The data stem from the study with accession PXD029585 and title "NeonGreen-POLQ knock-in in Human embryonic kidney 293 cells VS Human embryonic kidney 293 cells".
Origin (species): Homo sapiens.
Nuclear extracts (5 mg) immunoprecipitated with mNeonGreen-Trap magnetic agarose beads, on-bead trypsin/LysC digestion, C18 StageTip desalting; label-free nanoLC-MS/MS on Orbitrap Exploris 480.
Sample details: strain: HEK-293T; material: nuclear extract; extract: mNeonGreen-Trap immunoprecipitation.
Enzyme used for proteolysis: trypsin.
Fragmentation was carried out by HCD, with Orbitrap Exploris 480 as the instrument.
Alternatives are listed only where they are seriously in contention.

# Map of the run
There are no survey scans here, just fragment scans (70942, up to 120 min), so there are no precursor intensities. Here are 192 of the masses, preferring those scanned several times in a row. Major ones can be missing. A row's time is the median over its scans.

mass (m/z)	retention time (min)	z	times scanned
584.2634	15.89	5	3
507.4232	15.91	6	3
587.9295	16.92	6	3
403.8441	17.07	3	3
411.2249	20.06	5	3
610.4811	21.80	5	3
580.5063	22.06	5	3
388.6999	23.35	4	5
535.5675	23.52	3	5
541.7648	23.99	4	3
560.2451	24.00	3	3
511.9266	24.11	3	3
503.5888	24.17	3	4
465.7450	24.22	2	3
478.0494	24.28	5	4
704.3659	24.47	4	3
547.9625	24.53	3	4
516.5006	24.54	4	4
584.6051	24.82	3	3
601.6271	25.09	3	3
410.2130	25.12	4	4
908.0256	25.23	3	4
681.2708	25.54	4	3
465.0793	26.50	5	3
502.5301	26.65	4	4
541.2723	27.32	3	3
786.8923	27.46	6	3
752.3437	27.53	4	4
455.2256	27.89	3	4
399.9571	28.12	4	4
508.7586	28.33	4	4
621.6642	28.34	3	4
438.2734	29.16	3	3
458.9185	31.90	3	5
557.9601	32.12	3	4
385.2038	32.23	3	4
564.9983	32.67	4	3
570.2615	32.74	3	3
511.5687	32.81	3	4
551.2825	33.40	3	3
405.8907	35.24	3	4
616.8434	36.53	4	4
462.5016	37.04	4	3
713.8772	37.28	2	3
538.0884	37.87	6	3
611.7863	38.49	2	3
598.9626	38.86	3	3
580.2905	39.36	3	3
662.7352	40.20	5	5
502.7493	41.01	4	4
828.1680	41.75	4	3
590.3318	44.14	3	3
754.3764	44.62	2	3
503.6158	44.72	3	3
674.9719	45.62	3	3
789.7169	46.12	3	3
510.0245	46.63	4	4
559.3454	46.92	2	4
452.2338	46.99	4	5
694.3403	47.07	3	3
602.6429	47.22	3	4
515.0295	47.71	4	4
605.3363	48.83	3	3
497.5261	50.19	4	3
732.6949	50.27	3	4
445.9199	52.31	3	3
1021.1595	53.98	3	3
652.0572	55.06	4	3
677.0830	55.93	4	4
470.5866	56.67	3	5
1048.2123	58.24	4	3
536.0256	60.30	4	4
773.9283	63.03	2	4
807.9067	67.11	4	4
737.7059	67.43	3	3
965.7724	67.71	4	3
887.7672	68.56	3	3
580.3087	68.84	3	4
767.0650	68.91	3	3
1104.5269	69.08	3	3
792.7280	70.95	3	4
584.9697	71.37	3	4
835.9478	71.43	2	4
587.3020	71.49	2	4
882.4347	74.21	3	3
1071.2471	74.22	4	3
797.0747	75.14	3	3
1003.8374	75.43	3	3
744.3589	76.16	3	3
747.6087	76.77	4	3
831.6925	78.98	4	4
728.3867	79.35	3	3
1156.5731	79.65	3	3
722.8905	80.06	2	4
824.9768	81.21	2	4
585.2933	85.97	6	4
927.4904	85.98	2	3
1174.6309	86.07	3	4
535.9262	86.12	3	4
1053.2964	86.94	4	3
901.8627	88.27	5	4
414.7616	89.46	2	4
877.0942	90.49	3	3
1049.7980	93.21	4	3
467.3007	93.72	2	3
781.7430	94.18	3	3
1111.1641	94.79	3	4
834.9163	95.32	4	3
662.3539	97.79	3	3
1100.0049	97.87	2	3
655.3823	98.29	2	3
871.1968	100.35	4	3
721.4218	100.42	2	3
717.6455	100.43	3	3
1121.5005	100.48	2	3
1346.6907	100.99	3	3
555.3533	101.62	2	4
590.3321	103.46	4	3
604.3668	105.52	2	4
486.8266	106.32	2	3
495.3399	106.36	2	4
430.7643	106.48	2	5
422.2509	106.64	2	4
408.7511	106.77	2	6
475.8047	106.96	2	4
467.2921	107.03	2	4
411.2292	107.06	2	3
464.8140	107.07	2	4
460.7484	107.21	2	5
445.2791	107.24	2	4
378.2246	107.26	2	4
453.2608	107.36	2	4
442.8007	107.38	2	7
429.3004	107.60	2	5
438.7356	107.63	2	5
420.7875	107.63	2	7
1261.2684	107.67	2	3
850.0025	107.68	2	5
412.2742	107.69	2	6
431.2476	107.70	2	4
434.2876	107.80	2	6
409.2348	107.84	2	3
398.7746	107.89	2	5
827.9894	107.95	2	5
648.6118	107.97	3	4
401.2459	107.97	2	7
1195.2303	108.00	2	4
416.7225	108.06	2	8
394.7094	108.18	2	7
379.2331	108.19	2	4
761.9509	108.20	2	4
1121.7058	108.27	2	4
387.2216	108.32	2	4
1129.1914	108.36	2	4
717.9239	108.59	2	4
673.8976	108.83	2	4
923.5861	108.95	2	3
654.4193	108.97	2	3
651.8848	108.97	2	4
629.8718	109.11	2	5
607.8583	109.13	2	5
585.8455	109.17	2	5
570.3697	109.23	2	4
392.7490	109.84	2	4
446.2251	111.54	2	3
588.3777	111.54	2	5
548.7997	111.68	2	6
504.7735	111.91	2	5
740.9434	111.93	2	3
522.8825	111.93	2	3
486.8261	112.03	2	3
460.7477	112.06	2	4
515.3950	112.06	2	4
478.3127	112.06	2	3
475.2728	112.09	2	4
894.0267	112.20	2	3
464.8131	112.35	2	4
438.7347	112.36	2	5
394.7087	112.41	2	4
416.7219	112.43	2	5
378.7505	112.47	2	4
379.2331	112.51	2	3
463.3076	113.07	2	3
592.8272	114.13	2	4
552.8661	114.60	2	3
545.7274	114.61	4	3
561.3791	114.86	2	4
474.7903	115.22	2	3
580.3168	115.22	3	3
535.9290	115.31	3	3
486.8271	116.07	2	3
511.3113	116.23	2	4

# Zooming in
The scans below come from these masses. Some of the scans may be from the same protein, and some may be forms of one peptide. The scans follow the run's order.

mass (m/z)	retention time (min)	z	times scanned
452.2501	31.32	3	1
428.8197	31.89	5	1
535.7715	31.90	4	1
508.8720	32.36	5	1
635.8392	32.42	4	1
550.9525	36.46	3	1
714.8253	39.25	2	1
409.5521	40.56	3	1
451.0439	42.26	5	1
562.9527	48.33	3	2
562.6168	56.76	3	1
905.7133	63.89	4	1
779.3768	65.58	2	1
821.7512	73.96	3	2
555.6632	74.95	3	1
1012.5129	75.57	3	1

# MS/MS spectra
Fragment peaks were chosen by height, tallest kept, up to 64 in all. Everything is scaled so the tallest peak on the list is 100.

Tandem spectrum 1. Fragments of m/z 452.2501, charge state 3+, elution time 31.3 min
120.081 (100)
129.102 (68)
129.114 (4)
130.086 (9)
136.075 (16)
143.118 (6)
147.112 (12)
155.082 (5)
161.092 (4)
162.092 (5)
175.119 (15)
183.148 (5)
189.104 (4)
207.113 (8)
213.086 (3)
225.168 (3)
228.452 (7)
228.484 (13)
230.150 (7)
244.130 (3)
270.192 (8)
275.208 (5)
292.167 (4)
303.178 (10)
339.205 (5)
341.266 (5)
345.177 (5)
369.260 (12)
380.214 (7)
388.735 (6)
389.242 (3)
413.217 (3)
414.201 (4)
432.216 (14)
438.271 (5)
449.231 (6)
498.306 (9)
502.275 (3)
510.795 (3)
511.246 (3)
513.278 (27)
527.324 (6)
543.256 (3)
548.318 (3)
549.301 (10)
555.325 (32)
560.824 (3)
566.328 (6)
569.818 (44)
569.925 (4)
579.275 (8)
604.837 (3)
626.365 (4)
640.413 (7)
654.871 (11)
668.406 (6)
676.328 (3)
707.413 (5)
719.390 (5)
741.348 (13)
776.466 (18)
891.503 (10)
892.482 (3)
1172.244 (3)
Interpreted peaks:
147.112 → y1+ +K
275.208 → y2+ +K
438.271 → y3+ +Y
566.328 → y4+ +Q
776.466 → y6+ +PL
388.735 → y6++
891.503 → y7+ +D
560.824 → y9++ +TK
579.275 → b5+
676.328 → b6+ +P
129.102 → y1-H2O+
130.086 → y1-NH3+
548.318 → y4-H2O+
549.301 → y4-NH3+
207.113 → a2+
339.205 → PLQ internal
345.177 → TKD internal
120.081 → imm. F
136.075 → imm. Y
Assignment: FSTKDPLQYKK
How sure: 99%
Another precursor seems to contribute: RIVEGILKRPPDEQR, 4+, precursor 452.26. Ions: y1+ 175.119, b2+ 270.192, y2+ 303.178, b3+ 369.260, y3+ 432.216, b4+ 498.306, b5+ 555.325, b6+ 668.406, y6+ 741.348

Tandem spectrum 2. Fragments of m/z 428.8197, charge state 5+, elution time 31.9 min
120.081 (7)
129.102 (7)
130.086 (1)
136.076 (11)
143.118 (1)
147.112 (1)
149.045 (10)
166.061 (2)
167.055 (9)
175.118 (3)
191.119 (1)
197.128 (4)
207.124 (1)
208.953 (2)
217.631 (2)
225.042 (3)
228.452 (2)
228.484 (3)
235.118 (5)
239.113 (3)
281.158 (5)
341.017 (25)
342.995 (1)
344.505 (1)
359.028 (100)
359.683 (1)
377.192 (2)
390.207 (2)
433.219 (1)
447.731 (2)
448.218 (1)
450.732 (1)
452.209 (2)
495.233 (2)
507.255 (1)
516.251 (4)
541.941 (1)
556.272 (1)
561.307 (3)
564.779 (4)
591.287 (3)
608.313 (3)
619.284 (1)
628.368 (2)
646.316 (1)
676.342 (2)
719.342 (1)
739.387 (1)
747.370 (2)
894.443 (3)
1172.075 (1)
Interpreted peaks:
147.112 → y1+ +K
561.307 → y5+
281.158 → y5++
676.342 → y6+ +D
747.370 → y7+ +A
894.443 → y8+ +F
447.731 → y8++
516.251 → y9++ +H
344.505 → y9+++
564.779 → y10++ +P
646.316 → y11++ +Y
608.313 → b5+
129.102 → y1-H2O+
130.086 → y1-NH3+
507.255 → y9-H2O++
556.272 → y10-NH3++
591.287 → b5-NH3+
719.342 → b6-NH3+
359.683 → b6-H2O++
495.233 → THQQ internal
120.081 → imm. F
136.076 → imm. Y
Assignment: QLTHQQIYPHFADGSNRK
How sure: 99%

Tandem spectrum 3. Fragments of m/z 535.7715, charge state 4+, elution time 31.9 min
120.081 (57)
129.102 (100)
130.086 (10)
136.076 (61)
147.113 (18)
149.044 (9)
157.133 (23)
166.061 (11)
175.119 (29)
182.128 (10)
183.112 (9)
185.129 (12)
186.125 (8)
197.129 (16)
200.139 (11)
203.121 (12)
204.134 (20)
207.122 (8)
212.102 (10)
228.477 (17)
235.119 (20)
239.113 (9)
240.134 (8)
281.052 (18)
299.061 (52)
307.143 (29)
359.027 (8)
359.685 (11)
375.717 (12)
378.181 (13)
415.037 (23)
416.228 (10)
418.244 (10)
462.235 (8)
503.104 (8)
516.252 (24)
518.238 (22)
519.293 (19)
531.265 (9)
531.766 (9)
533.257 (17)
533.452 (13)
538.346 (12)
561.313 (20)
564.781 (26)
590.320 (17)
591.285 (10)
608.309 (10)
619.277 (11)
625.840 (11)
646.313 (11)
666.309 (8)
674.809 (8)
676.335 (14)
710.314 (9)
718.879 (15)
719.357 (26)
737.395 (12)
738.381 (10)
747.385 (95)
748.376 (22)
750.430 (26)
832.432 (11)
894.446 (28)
Same neutral mass as scan 2, at another charge and at about the same time. Shared peaks include scan 2's y1+, y5+, y6+, y7+, y8+, y9++, y10++ and y11++.
Interpreted peaks:
147.113 → y1+ +K
561.313 → y5+
676.335 → y6+ +D
747.385 → y7+ +A
894.446 → y8+ +F
516.252 → y9++ +H
564.781 → y10++ +P
646.313 → y11++ +Y
608.309 → b5+
129.102 → y1-H2O+
130.086 → y1-NH3+
591.285 → b5-NH3+
719.357 → b6-NH3+
359.685 → b6-H2O++
832.432 → b7-NH3+
416.228 → b7-H2O++
531.265 → parent-H2O++++
120.081 → imm. F
136.076 → imm. Y
Assignment: QLTHQQIYPHFADGSNRK
How sure: 99%

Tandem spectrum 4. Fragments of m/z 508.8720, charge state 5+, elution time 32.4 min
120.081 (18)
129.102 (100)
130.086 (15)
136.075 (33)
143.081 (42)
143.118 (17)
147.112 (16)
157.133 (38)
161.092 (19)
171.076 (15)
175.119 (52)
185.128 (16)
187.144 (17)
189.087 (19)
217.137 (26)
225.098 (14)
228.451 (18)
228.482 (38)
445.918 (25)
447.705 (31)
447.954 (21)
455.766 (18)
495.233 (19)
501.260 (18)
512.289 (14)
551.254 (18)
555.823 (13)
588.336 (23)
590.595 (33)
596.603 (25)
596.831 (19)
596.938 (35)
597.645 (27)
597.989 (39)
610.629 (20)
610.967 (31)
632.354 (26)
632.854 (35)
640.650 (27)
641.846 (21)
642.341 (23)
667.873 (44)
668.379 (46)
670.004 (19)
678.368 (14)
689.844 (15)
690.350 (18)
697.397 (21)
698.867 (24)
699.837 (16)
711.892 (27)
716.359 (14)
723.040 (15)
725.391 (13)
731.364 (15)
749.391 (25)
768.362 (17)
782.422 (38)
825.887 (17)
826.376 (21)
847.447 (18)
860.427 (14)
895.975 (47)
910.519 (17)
Interpreted peaks:
175.119 → y1+ +R
588.336 → y6+
782.422 → y8+ +GH
910.519 → y9+ +K
455.766 → y9++
555.823 → y11++ +TV
641.846 → y13++ +GD
698.867 → y14++ +N
749.391 → y15++ +T
895.975 → y18++ +PPV
597.645 → y18+++
143.081 → b2+ +AA
847.447 → b8+
690.350 → y14-NH3++
495.233 → TQQH internal
642.341 → y13++ isotope
Assignment: AALTQQHPPVTNGDTVKGHGSGLVR
How sure: 99%

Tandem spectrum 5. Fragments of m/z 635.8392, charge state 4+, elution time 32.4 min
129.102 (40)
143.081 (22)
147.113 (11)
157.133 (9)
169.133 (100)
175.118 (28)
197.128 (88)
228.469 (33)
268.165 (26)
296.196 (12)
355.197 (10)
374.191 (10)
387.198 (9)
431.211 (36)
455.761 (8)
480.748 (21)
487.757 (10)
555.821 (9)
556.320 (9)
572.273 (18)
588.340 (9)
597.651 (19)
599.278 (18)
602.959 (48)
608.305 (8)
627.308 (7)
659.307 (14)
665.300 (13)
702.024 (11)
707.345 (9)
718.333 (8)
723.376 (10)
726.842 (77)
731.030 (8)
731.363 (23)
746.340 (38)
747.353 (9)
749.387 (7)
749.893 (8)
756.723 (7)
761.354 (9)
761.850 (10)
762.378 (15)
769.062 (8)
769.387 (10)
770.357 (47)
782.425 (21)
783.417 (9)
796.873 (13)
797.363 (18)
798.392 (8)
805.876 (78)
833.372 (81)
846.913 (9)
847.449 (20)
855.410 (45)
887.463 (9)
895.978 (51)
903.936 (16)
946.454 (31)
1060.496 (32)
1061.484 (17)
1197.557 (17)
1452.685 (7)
Same neutral mass as scan 4, in a different charge state and at about the same time. Shared peaks include that scan's y1+, y6+, y8+, y9++, y11++, y15++, y18++ and y18+++.
Interpreted peaks:
175.118 → y1+ +R
588.340 → y6+
782.425 → y8+ +GH
455.761 → y9++ +K
555.821 → y11++ +TV
749.387 → y15++
895.978 → y18++ +PPV
597.651 → y18+++
143.081 → b2+ +AA
847.449 → b8+
887.463 → y18-NH3++
707.345 → b14-NH3++
556.320 → y11++ isotope
749.893 → y15++ isotope
Assignment: AALTQQHPPVTNGDTVKGHGSGLVR
How sure: 90%
Another precursor seems to contribute: VPVASPSAHNISSSGGAPDR, 3+, precursor 635.99. Ions: b2+ 197.128, b3+ 296.196, y3+ 387.198, y6+ 572.273, y7+ 659.307, y8+ 746.340, y9+ 833.372, y10+ 946.454, y11+ 1060.496, y12+ 1197.557, y15+ 1452.685

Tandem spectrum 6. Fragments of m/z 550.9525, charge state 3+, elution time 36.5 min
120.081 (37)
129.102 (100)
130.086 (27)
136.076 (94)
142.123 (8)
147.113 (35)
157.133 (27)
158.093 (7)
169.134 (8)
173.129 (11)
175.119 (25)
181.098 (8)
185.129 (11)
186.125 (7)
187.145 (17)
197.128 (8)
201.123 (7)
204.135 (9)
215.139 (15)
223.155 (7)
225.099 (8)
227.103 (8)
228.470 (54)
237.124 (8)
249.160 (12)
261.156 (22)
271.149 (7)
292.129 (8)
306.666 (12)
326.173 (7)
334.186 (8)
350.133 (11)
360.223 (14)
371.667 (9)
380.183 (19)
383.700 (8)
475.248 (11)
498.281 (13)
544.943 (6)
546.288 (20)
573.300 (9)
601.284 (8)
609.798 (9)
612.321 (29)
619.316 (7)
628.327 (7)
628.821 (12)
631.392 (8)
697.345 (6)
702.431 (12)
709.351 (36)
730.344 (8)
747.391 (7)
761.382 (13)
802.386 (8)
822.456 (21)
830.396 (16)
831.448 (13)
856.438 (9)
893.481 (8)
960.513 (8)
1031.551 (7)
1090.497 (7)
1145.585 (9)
Interpreted peaks:
175.119 → y1+ +R
631.392 → y5+
702.431 → y6+ +A
960.513 → y8+ +EE
1031.551 → y9+ +A
1145.585 → y10+ +N
573.300 → y10++
215.139 → b2+ +LT
158.093 → y1-NH3+
628.327 → y11-H2O++
628.821 → y11-NH3++
197.128 → b2-H2O+
187.145 → a2+
136.076 → imm. Y
Assignment: LTYQNAEEASQIKR
How sure: 99%
Another precursor seems to contribute: NRVQNM(+15.99)ALYADVGGK, 3+, precursor 551.28. Ions: y1+ 147.113, y2+ 204.135, y3+ 261.156, b2+ 271.149, y4+ 360.223, b4+ 498.281, y6+ 546.288, b5+ 612.321, y7+ 709.351, b7+ 830.396

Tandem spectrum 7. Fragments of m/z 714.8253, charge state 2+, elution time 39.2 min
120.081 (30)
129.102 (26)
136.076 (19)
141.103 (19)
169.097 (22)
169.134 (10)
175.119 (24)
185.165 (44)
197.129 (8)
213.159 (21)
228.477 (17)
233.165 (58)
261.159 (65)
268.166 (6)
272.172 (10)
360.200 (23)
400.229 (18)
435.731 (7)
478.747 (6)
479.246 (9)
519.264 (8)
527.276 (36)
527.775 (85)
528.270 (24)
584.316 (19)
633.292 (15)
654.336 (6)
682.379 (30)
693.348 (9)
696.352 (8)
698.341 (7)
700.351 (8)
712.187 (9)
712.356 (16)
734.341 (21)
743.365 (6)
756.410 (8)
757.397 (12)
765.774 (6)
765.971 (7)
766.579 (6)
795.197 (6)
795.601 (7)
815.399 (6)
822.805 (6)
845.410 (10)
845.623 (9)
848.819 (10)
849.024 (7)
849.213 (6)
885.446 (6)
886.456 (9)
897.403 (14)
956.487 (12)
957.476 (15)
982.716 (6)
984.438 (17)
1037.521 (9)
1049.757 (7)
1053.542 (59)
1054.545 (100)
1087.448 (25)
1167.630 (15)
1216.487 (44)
Interpreted peaks:
175.119 → y1+ +R
360.200 → y3+ +GQ
633.292 → y6+ +SAD
734.341 → y7+ +T
897.403 → y8+ +Y
984.438 → y9+ +S
1087.448 → y10+ +C
1216.487 → y11+ +E
213.159 → b2+ +VI
185.165 → a2+
136.076 → imm. Y
Assignment: VIECSYTSADGQR
How sure: 99%
Another precursor seems to contribute: FLLPAENNKPQR, 2+, precursor 713.89. Ions: b2+ 261.159, y3+ 400.229, y6+ 756.410, y7+ 885.446, y8+ 956.487, y9+ 1053.542

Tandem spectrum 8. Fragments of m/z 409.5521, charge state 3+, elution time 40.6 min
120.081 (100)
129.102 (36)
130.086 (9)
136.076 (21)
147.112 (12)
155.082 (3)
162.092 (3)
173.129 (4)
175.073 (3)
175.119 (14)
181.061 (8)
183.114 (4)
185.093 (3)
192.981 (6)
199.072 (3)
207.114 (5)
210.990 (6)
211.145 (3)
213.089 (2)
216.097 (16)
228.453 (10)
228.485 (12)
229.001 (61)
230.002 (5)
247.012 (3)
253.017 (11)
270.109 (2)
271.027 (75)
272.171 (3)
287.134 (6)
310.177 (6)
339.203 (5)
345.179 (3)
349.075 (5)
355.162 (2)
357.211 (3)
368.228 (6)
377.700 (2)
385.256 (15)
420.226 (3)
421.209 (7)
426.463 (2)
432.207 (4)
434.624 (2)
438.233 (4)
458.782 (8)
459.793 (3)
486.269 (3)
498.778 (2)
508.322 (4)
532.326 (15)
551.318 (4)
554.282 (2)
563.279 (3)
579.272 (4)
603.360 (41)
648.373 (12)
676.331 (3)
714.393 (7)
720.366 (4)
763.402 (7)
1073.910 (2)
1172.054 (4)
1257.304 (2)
Compared with scan 1, the neutral mass is about 128.09 Da lighter. Recurring here: scan 1's b5+, b6+ and y1+. Shifted by that mass: that scan's y3+ to 310.177 (y2+ here), y4+ to 438.233 (y3+ here), y6+ to 648.373 (y5+ here), y7+ to 763.402 (y6+ here).
Interpreted peaks:
147.112 → y1+ +K
310.177 → y2+ +Y
438.233 → y3+ +Q
551.318 → y4+ +L
648.373 → y5+ +P
763.402 → y6+ +D
579.272 → b5+
676.331 → b6+ +P
129.102 → y1-H2O+
130.086 → y1-NH3+
420.226 → y3-H2O+
421.209 → y3-NH3+
207.114 → a2+
339.203 → PLQ internal
345.179 → TKD internal
432.207 → STKD internal
120.081 → imm. F
136.076 → imm. Y
Assignment: FSTKDPLQYK
How sure: 99%

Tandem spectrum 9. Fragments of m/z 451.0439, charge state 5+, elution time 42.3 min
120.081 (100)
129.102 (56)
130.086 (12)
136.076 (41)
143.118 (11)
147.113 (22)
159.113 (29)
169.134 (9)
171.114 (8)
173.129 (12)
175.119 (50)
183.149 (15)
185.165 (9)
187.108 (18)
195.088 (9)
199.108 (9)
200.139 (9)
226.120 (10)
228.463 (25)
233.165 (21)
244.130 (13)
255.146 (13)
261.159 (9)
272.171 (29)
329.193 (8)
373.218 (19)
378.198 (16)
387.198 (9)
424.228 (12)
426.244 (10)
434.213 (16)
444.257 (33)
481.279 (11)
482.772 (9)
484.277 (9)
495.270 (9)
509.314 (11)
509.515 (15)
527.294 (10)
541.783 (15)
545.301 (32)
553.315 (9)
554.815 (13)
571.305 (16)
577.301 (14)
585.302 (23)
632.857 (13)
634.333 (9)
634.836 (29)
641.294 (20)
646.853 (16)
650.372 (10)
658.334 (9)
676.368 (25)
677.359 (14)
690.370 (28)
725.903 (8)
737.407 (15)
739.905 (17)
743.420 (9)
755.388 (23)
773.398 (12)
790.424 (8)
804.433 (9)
Interpreted peaks:
175.119 → y1+ +R
272.171 → y2+ +P
373.218 → y3+ +T
444.257 → y4+ +A
545.301 → y5+ +T
773.398 → y7+ +PM
387.198 → y7++
187.108 → b2+ +VS
244.130 → b3+ +G
743.420 → b7+
634.836 → b12++
739.905 → b14++ +PL
255.146 → y2-NH3+
426.244 → y4-H2O+
527.294 → y5-H2O+
658.334 → y6-H2O+
755.388 → y7-H2O+
378.198 → y7-H2O++
226.120 → b3-H2O+
159.113 → a2+
171.114 → TP-CO internal
195.088 → HG internal
199.108 → TP internal
120.081 → imm. F
Assignment: VSGVFPRPHGPHPLPMTATPR
How sure: 99%

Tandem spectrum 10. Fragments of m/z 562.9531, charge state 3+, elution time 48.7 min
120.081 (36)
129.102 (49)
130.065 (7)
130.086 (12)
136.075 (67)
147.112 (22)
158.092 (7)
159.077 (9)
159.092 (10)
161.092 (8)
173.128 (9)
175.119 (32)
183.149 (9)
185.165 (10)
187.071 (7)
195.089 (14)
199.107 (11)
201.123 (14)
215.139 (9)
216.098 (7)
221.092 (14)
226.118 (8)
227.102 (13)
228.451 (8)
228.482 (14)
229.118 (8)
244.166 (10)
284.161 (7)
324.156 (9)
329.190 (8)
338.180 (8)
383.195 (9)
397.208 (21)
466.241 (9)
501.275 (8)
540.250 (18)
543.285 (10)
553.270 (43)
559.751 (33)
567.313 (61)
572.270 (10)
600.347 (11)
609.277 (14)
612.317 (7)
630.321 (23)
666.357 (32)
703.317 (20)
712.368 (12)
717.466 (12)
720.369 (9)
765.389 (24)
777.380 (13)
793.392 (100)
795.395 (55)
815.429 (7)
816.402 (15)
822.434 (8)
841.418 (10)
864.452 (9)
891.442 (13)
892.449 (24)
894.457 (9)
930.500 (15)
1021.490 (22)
Interpreted peaks:
175.119 → y1+ +R
338.180 → y2+ +Y
466.241 → y3+ +Q
553.270 → y4+ +S
666.357 → y5+ +L
795.395 → y6+ +E
894.457 → y7+ +V
543.285 → b5+
630.321 → b6+ +S
793.392 → b7+ +Y
892.449 → b8+ +V
1021.490 → b9+ +E
158.092 → y1-NH3+
777.380 → y6-H2O+
612.317 → b6-H2O+
765.389 → a7+
864.452 → a8+
173.128 → LS-CO internal
201.123 → LS internal
216.098 → SQ internal
229.118 → VE internal
136.075 → imm. Y
Assignment: ALRSDSYVELSQYR
How sure: 99%

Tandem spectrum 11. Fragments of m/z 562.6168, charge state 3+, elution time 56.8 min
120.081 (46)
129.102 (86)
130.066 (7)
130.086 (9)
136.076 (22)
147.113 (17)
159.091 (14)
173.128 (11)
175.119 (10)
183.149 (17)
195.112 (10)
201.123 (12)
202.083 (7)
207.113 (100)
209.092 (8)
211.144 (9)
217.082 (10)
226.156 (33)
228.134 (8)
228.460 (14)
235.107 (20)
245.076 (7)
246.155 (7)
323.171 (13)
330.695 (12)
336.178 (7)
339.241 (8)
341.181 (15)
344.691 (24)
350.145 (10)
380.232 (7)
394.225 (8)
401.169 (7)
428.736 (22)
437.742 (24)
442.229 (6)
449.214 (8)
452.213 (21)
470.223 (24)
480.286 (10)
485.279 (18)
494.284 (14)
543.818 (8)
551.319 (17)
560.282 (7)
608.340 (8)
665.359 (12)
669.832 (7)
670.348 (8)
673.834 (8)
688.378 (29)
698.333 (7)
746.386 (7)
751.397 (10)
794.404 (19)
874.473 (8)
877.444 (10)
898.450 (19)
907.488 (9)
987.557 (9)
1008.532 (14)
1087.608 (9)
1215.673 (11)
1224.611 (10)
Interpreted peaks:
147.113 → y1+ +K
665.359 → y5+
794.404 → y6+ +E
907.488 → y7+ +I
1008.532 → y8+ +T
1224.611 → y10+ +SE
669.832 → y11++ +N
235.107 → b2+ +SF
129.102 → y1-H2O+
130.086 → y1-NH3+
560.282 → y9-H2O++
207.113 → a2+
120.081 → imm. F
Assignment: SFINSETIEDFQKK
How sure: 99%

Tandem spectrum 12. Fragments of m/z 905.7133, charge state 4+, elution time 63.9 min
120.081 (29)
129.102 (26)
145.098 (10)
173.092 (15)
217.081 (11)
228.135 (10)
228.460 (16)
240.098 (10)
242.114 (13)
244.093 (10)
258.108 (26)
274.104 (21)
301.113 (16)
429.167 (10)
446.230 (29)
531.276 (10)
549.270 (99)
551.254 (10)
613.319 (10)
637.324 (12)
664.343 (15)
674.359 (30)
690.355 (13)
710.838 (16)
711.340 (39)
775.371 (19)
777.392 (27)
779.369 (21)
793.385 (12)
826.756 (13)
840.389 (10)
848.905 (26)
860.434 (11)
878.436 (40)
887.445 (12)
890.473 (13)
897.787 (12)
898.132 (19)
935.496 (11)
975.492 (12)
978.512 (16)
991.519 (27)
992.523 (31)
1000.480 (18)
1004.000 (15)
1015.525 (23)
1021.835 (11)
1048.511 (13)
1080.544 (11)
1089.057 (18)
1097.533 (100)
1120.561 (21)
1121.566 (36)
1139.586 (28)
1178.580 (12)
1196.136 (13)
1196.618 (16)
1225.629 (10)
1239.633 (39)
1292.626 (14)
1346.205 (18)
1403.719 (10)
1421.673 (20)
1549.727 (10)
Interpreted peaks:
674.359 → y7+
1000.480 → y10+ +PND
1097.533 → y11+ +P
549.270 → y11++
1225.629 → y12+ +K
613.319 → y12++
975.492 → y19++
1004.000 → y20++ +G
1089.057 → y22++ +GL
1139.586 → y23++ +T
1196.136 → y24++ +L
1239.633 → y25++ +S
826.756 → y25+++
1346.205 → y27++ +NV
897.787 → y27+++
935.496 → y28+++ +I
978.512 → y29+++ +E
173.092 → b2+ +AT
1080.544 → y22-NH3++
242.114 → b3-H2O+
145.098 → a2+
228.135 → GLG internal
274.104 → SEG internal
Assignment: ATSEGIQEINVSLTGLGHSTGTLQKPPNDGGITGNR
How sure: 90%

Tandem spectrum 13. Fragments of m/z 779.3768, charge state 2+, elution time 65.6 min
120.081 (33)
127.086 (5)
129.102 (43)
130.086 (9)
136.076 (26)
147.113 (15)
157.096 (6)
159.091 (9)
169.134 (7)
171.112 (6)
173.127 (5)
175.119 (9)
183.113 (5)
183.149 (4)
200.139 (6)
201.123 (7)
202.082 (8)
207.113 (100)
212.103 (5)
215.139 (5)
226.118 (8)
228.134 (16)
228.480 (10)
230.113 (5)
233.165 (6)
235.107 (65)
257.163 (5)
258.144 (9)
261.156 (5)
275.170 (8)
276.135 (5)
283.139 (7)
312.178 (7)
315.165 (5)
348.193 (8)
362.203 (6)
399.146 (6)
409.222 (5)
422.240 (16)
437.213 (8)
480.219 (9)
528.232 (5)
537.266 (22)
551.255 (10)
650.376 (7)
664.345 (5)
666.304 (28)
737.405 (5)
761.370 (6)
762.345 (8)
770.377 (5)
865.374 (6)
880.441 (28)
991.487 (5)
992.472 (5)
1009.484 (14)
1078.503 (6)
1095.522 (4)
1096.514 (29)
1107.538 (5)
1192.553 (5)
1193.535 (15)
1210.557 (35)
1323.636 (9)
Against scan 11, this peptide measures about 128.09 Da lighter. Shared peaks include that scan's b2+ and y1+. Moved by the same mass: that scan's y5+ to 537.266 (y4+ here), y6+ to 666.304 (y5+ here), y8+ to 880.441 (y7+ here), y10+ to 1096.514 (y9+ here).
Interpreted peaks:
147.113 → y1+ +K
275.170 → y2+ +Q
422.240 → y3+ +F
537.266 → y4+ +D
666.304 → y5+ +E
880.441 → y7+ +TI
1009.484 → y8+ +E
1096.514 → y9+ +S
1210.557 → y10+ +N
1323.636 → y11+ +I
235.107 → b2+ +SF
348.193 → b3+ +I
129.102 → y1-H2O+
130.086 → y1-NH3+
257.163 → y2-H2O+
258.144 → y2-NH3+
1078.503 → y9-H2O+
1192.553 → y10-H2O+
1193.535 → y10-NH3+
207.113 → a2+
770.377 → parent-H2O++
200.139 → IN-CO internal
202.082 → NS internal
215.139 → TI internal
228.134 → IN internal
276.135 → FQ internal
315.165 → INS internal
120.081 → imm. F
Assignment: SFINSETIEDFQK
How sure: 99%

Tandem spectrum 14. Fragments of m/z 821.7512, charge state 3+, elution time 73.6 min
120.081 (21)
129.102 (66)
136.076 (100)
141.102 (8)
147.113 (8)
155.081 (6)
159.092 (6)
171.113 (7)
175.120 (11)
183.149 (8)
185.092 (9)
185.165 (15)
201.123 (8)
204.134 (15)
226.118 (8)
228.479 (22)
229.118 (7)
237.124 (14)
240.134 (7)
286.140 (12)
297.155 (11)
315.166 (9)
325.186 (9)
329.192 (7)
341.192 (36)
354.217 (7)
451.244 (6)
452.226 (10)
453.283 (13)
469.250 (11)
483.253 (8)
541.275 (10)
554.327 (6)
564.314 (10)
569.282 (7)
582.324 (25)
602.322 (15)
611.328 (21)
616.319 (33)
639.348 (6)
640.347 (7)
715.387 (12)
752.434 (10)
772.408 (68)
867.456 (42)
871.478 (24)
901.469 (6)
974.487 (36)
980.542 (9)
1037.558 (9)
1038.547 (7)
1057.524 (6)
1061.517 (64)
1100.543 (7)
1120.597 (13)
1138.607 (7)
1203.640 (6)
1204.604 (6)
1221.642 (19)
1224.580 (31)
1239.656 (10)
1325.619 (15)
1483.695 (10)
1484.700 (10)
Interpreted peaks:
147.113 → y1+ +K
204.134 → y2+ +G
341.192 → y3+ +H
469.250 → y4+ +Q
616.319 → y5+ +F
715.387 → y6+ +V
772.408 → y7+ +G
871.478 → y8+ +V
974.487 → y9+ +C
1061.517 → y10+ +S
1224.580 → y11+ +Y
1325.619 → y12+ +T
1483.695 → y14+ +GT
315.166 → b3+ +(+42.01)-SKG
483.253 → b5+ +PA
582.324 → b6+ +V
639.348 → b7+ +G
752.434 → b8+ +I
867.456 → b9+ +D
980.542 → b10+ +L
1037.558 → b11+ +G
1138.607 → b12+ +T
1239.656 → b13+ +T
129.102 → y1-H2O+
451.244 → y4-H2O+
452.226 → y4-NH3+
240.134 → b2-H2O+
297.155 → b3-H2O+
564.314 → b6-H2O+
1120.597 → b12-H2O+
1221.642 → b13-H2O+
611.328 → b13-H2O++
554.327 → a6+
155.081 → GP internal
171.113 → AV internal
201.123 → ID-CO internal
226.118 → GPA internal
229.118 → ID internal
286.140 → GID internal
325.186 → GPAV internal
120.081 → imm. F
136.076 → imm. Y
1484.700 → y14+ isotope
Assignment: (+42.01)-SKGPAVGIDLGTTYSCVGVFQHGK
How sure: 99%

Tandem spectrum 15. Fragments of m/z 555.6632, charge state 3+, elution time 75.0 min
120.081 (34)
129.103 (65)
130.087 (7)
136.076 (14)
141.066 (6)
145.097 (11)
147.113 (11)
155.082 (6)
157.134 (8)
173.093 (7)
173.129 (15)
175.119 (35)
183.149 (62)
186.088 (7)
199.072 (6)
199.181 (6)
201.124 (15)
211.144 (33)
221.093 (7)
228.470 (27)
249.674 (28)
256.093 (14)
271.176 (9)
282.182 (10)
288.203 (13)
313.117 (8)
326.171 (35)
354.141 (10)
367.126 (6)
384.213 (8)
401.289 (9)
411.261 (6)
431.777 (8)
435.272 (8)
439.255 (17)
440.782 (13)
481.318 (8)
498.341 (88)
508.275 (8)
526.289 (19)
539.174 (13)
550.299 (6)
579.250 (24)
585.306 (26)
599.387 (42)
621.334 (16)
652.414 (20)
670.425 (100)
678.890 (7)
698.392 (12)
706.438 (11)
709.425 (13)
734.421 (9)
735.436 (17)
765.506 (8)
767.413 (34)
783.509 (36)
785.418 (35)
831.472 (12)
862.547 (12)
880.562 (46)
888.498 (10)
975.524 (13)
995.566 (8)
Interpreted peaks:
175.119 → y1+ +R
288.203 → y2+ +I
401.289 → y3+ +I
498.341 → y4+ +P
249.674 → y4++
599.387 → y5+ +T
670.425 → y6+ +A
783.509 → y7+ +L
880.562 → y8+ +P
440.782 → y8++
585.306 → b5+
698.392 → b6+ +L
785.418 → b7+ +S
995.566 → b9+ +PL
271.176 → y2-NH3+
481.318 → y4-NH3+
652.414 → y6-H2O+
765.506 → y7-H2O+
862.547 → y8-H2O+
431.777 → y8-H2O++
767.413 → b7-H2O+
384.213 → b7-H2O++
145.097 → AT-CO internal
155.082 → AT-H2O internal
173.093 → AT internal
173.129 → LS-CO internal
183.149 → PL-CO internal
201.124 → LS internal
211.144 → PL internal
282.182 → PLA internal
326.171 → PLD internal
411.261 → LSPL internal
439.255 → PLDL internal
526.289 → PLDLS internal
Assignment: KMPLDLSPLATPIIR
How sure: 99%

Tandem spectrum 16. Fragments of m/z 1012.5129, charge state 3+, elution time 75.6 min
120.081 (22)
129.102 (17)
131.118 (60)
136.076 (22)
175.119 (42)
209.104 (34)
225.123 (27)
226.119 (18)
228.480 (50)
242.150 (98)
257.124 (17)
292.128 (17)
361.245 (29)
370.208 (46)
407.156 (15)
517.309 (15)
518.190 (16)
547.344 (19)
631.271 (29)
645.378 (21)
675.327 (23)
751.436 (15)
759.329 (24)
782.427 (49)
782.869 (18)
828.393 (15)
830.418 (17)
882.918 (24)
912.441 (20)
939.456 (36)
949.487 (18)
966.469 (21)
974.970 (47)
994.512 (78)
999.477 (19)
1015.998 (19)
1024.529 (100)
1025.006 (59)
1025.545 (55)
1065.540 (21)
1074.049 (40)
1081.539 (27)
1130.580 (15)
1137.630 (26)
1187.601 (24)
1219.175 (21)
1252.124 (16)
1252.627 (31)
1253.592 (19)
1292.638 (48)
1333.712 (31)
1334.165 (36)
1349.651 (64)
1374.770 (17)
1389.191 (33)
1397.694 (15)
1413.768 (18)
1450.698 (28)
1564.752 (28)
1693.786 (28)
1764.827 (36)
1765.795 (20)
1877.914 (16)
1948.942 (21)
Interpreted peaks:
175.119 → y1+ +R
517.309 → y4+ +QLT
645.378 → y5+ +Q
782.427 → y6+ +H
994.512 → y8+ +PD
1081.539 → y9+ +S
1292.638 → y11+ +PN
1349.651 → y12+ +G
675.327 → y12++
1450.698 → y13+ +T
1564.752 → y14+ +N
782.869 → y14++
1693.786 → y15+ +E
1764.827 → y16+ +A
882.918 → y16++
1877.914 → y17+ +L
939.456 → y17++
1948.942 → y18+ +A
974.970 → y18++
1024.529 → y19++ +V
1074.049 → y20++ +V
1130.580 → y21++ +L
1187.601 → y22++ +N
1252.124 → y23++ +E
1397.694 → y25++ +QY
242.150 → b2+ +LQ
370.208 → b3+ +Q
966.469 → y18-NH3++
1015.998 → y19-NH3++
1065.540 → y20-NH3++
1389.191 → y25-NH3++
225.123 → b2-NH3+
759.329 → b6-NH3+
257.124 → QQ internal
292.128 → QY internal
407.156 → YEN internal
136.076 → imm. Y
1252.627 → y23++ isotope
Assignment: LQQYENLVVALAENTGPNSPDHQQLTR
How sure: 99%

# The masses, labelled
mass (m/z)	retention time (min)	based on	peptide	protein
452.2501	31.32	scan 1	FSTKDPLQYKK	ZNF518B
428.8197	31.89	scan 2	QLTHQQIYPHFADGSNRK	ZNF518B
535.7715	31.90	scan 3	QLTHQQIYPHFADGSNRK	ZNF518B
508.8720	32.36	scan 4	AALTQQHPPVTNGDTVKGHGSGLVR	ATF2
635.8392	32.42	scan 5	AALTQQHPPVTNGDTVKGHGSGLVR	ATF2
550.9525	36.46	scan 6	LTYQNAEEASQIKR	ZNF518B
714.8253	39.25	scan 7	VIECSYTSADGQR	DHCR7
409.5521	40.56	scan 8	FSTKDPLQYK	ZNF518B
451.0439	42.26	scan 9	VSGVFPRPHGPHPLPMTATPR	ZBTB9
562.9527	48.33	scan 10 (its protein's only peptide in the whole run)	ALRSDSYVELSQYR	NCBP2 (rests on one peptide)
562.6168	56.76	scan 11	SFINSETIEDFQKK	ZNF518B
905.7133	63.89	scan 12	ATSEGIQEINVSLTGLGHSTGTLQKPPNDGGITGNR	ZNF518B
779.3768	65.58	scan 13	SFINSETIEDFQK	ZNF518B
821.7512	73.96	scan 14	(+42.01)-SKGPAVGIDLGTTYSCVGVFQHGK	HSPA8
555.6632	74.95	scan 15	KMPLDLSPLATPIIR	ATF2
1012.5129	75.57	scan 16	LQQYENLVVALAENTGPNSPDHQQLTR	ARHGEF39

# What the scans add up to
- Scans 1, 2, 3, 6, 8, 11, 12 and 13: 7 peptides of Zinc finger protein 518B (ZNF518B, Q9C0D4). These scans cover residues 142-152, 453-466, 702-755 and 992-1005 of its 1074 residues.
- Scans 4, 5 and 15: 2 peptides of Cyclic AMP-dependent transcription factor ATF-2 (ATF2, P15336). These scans cover residues 106-120 and 280-304 of its 505 residues.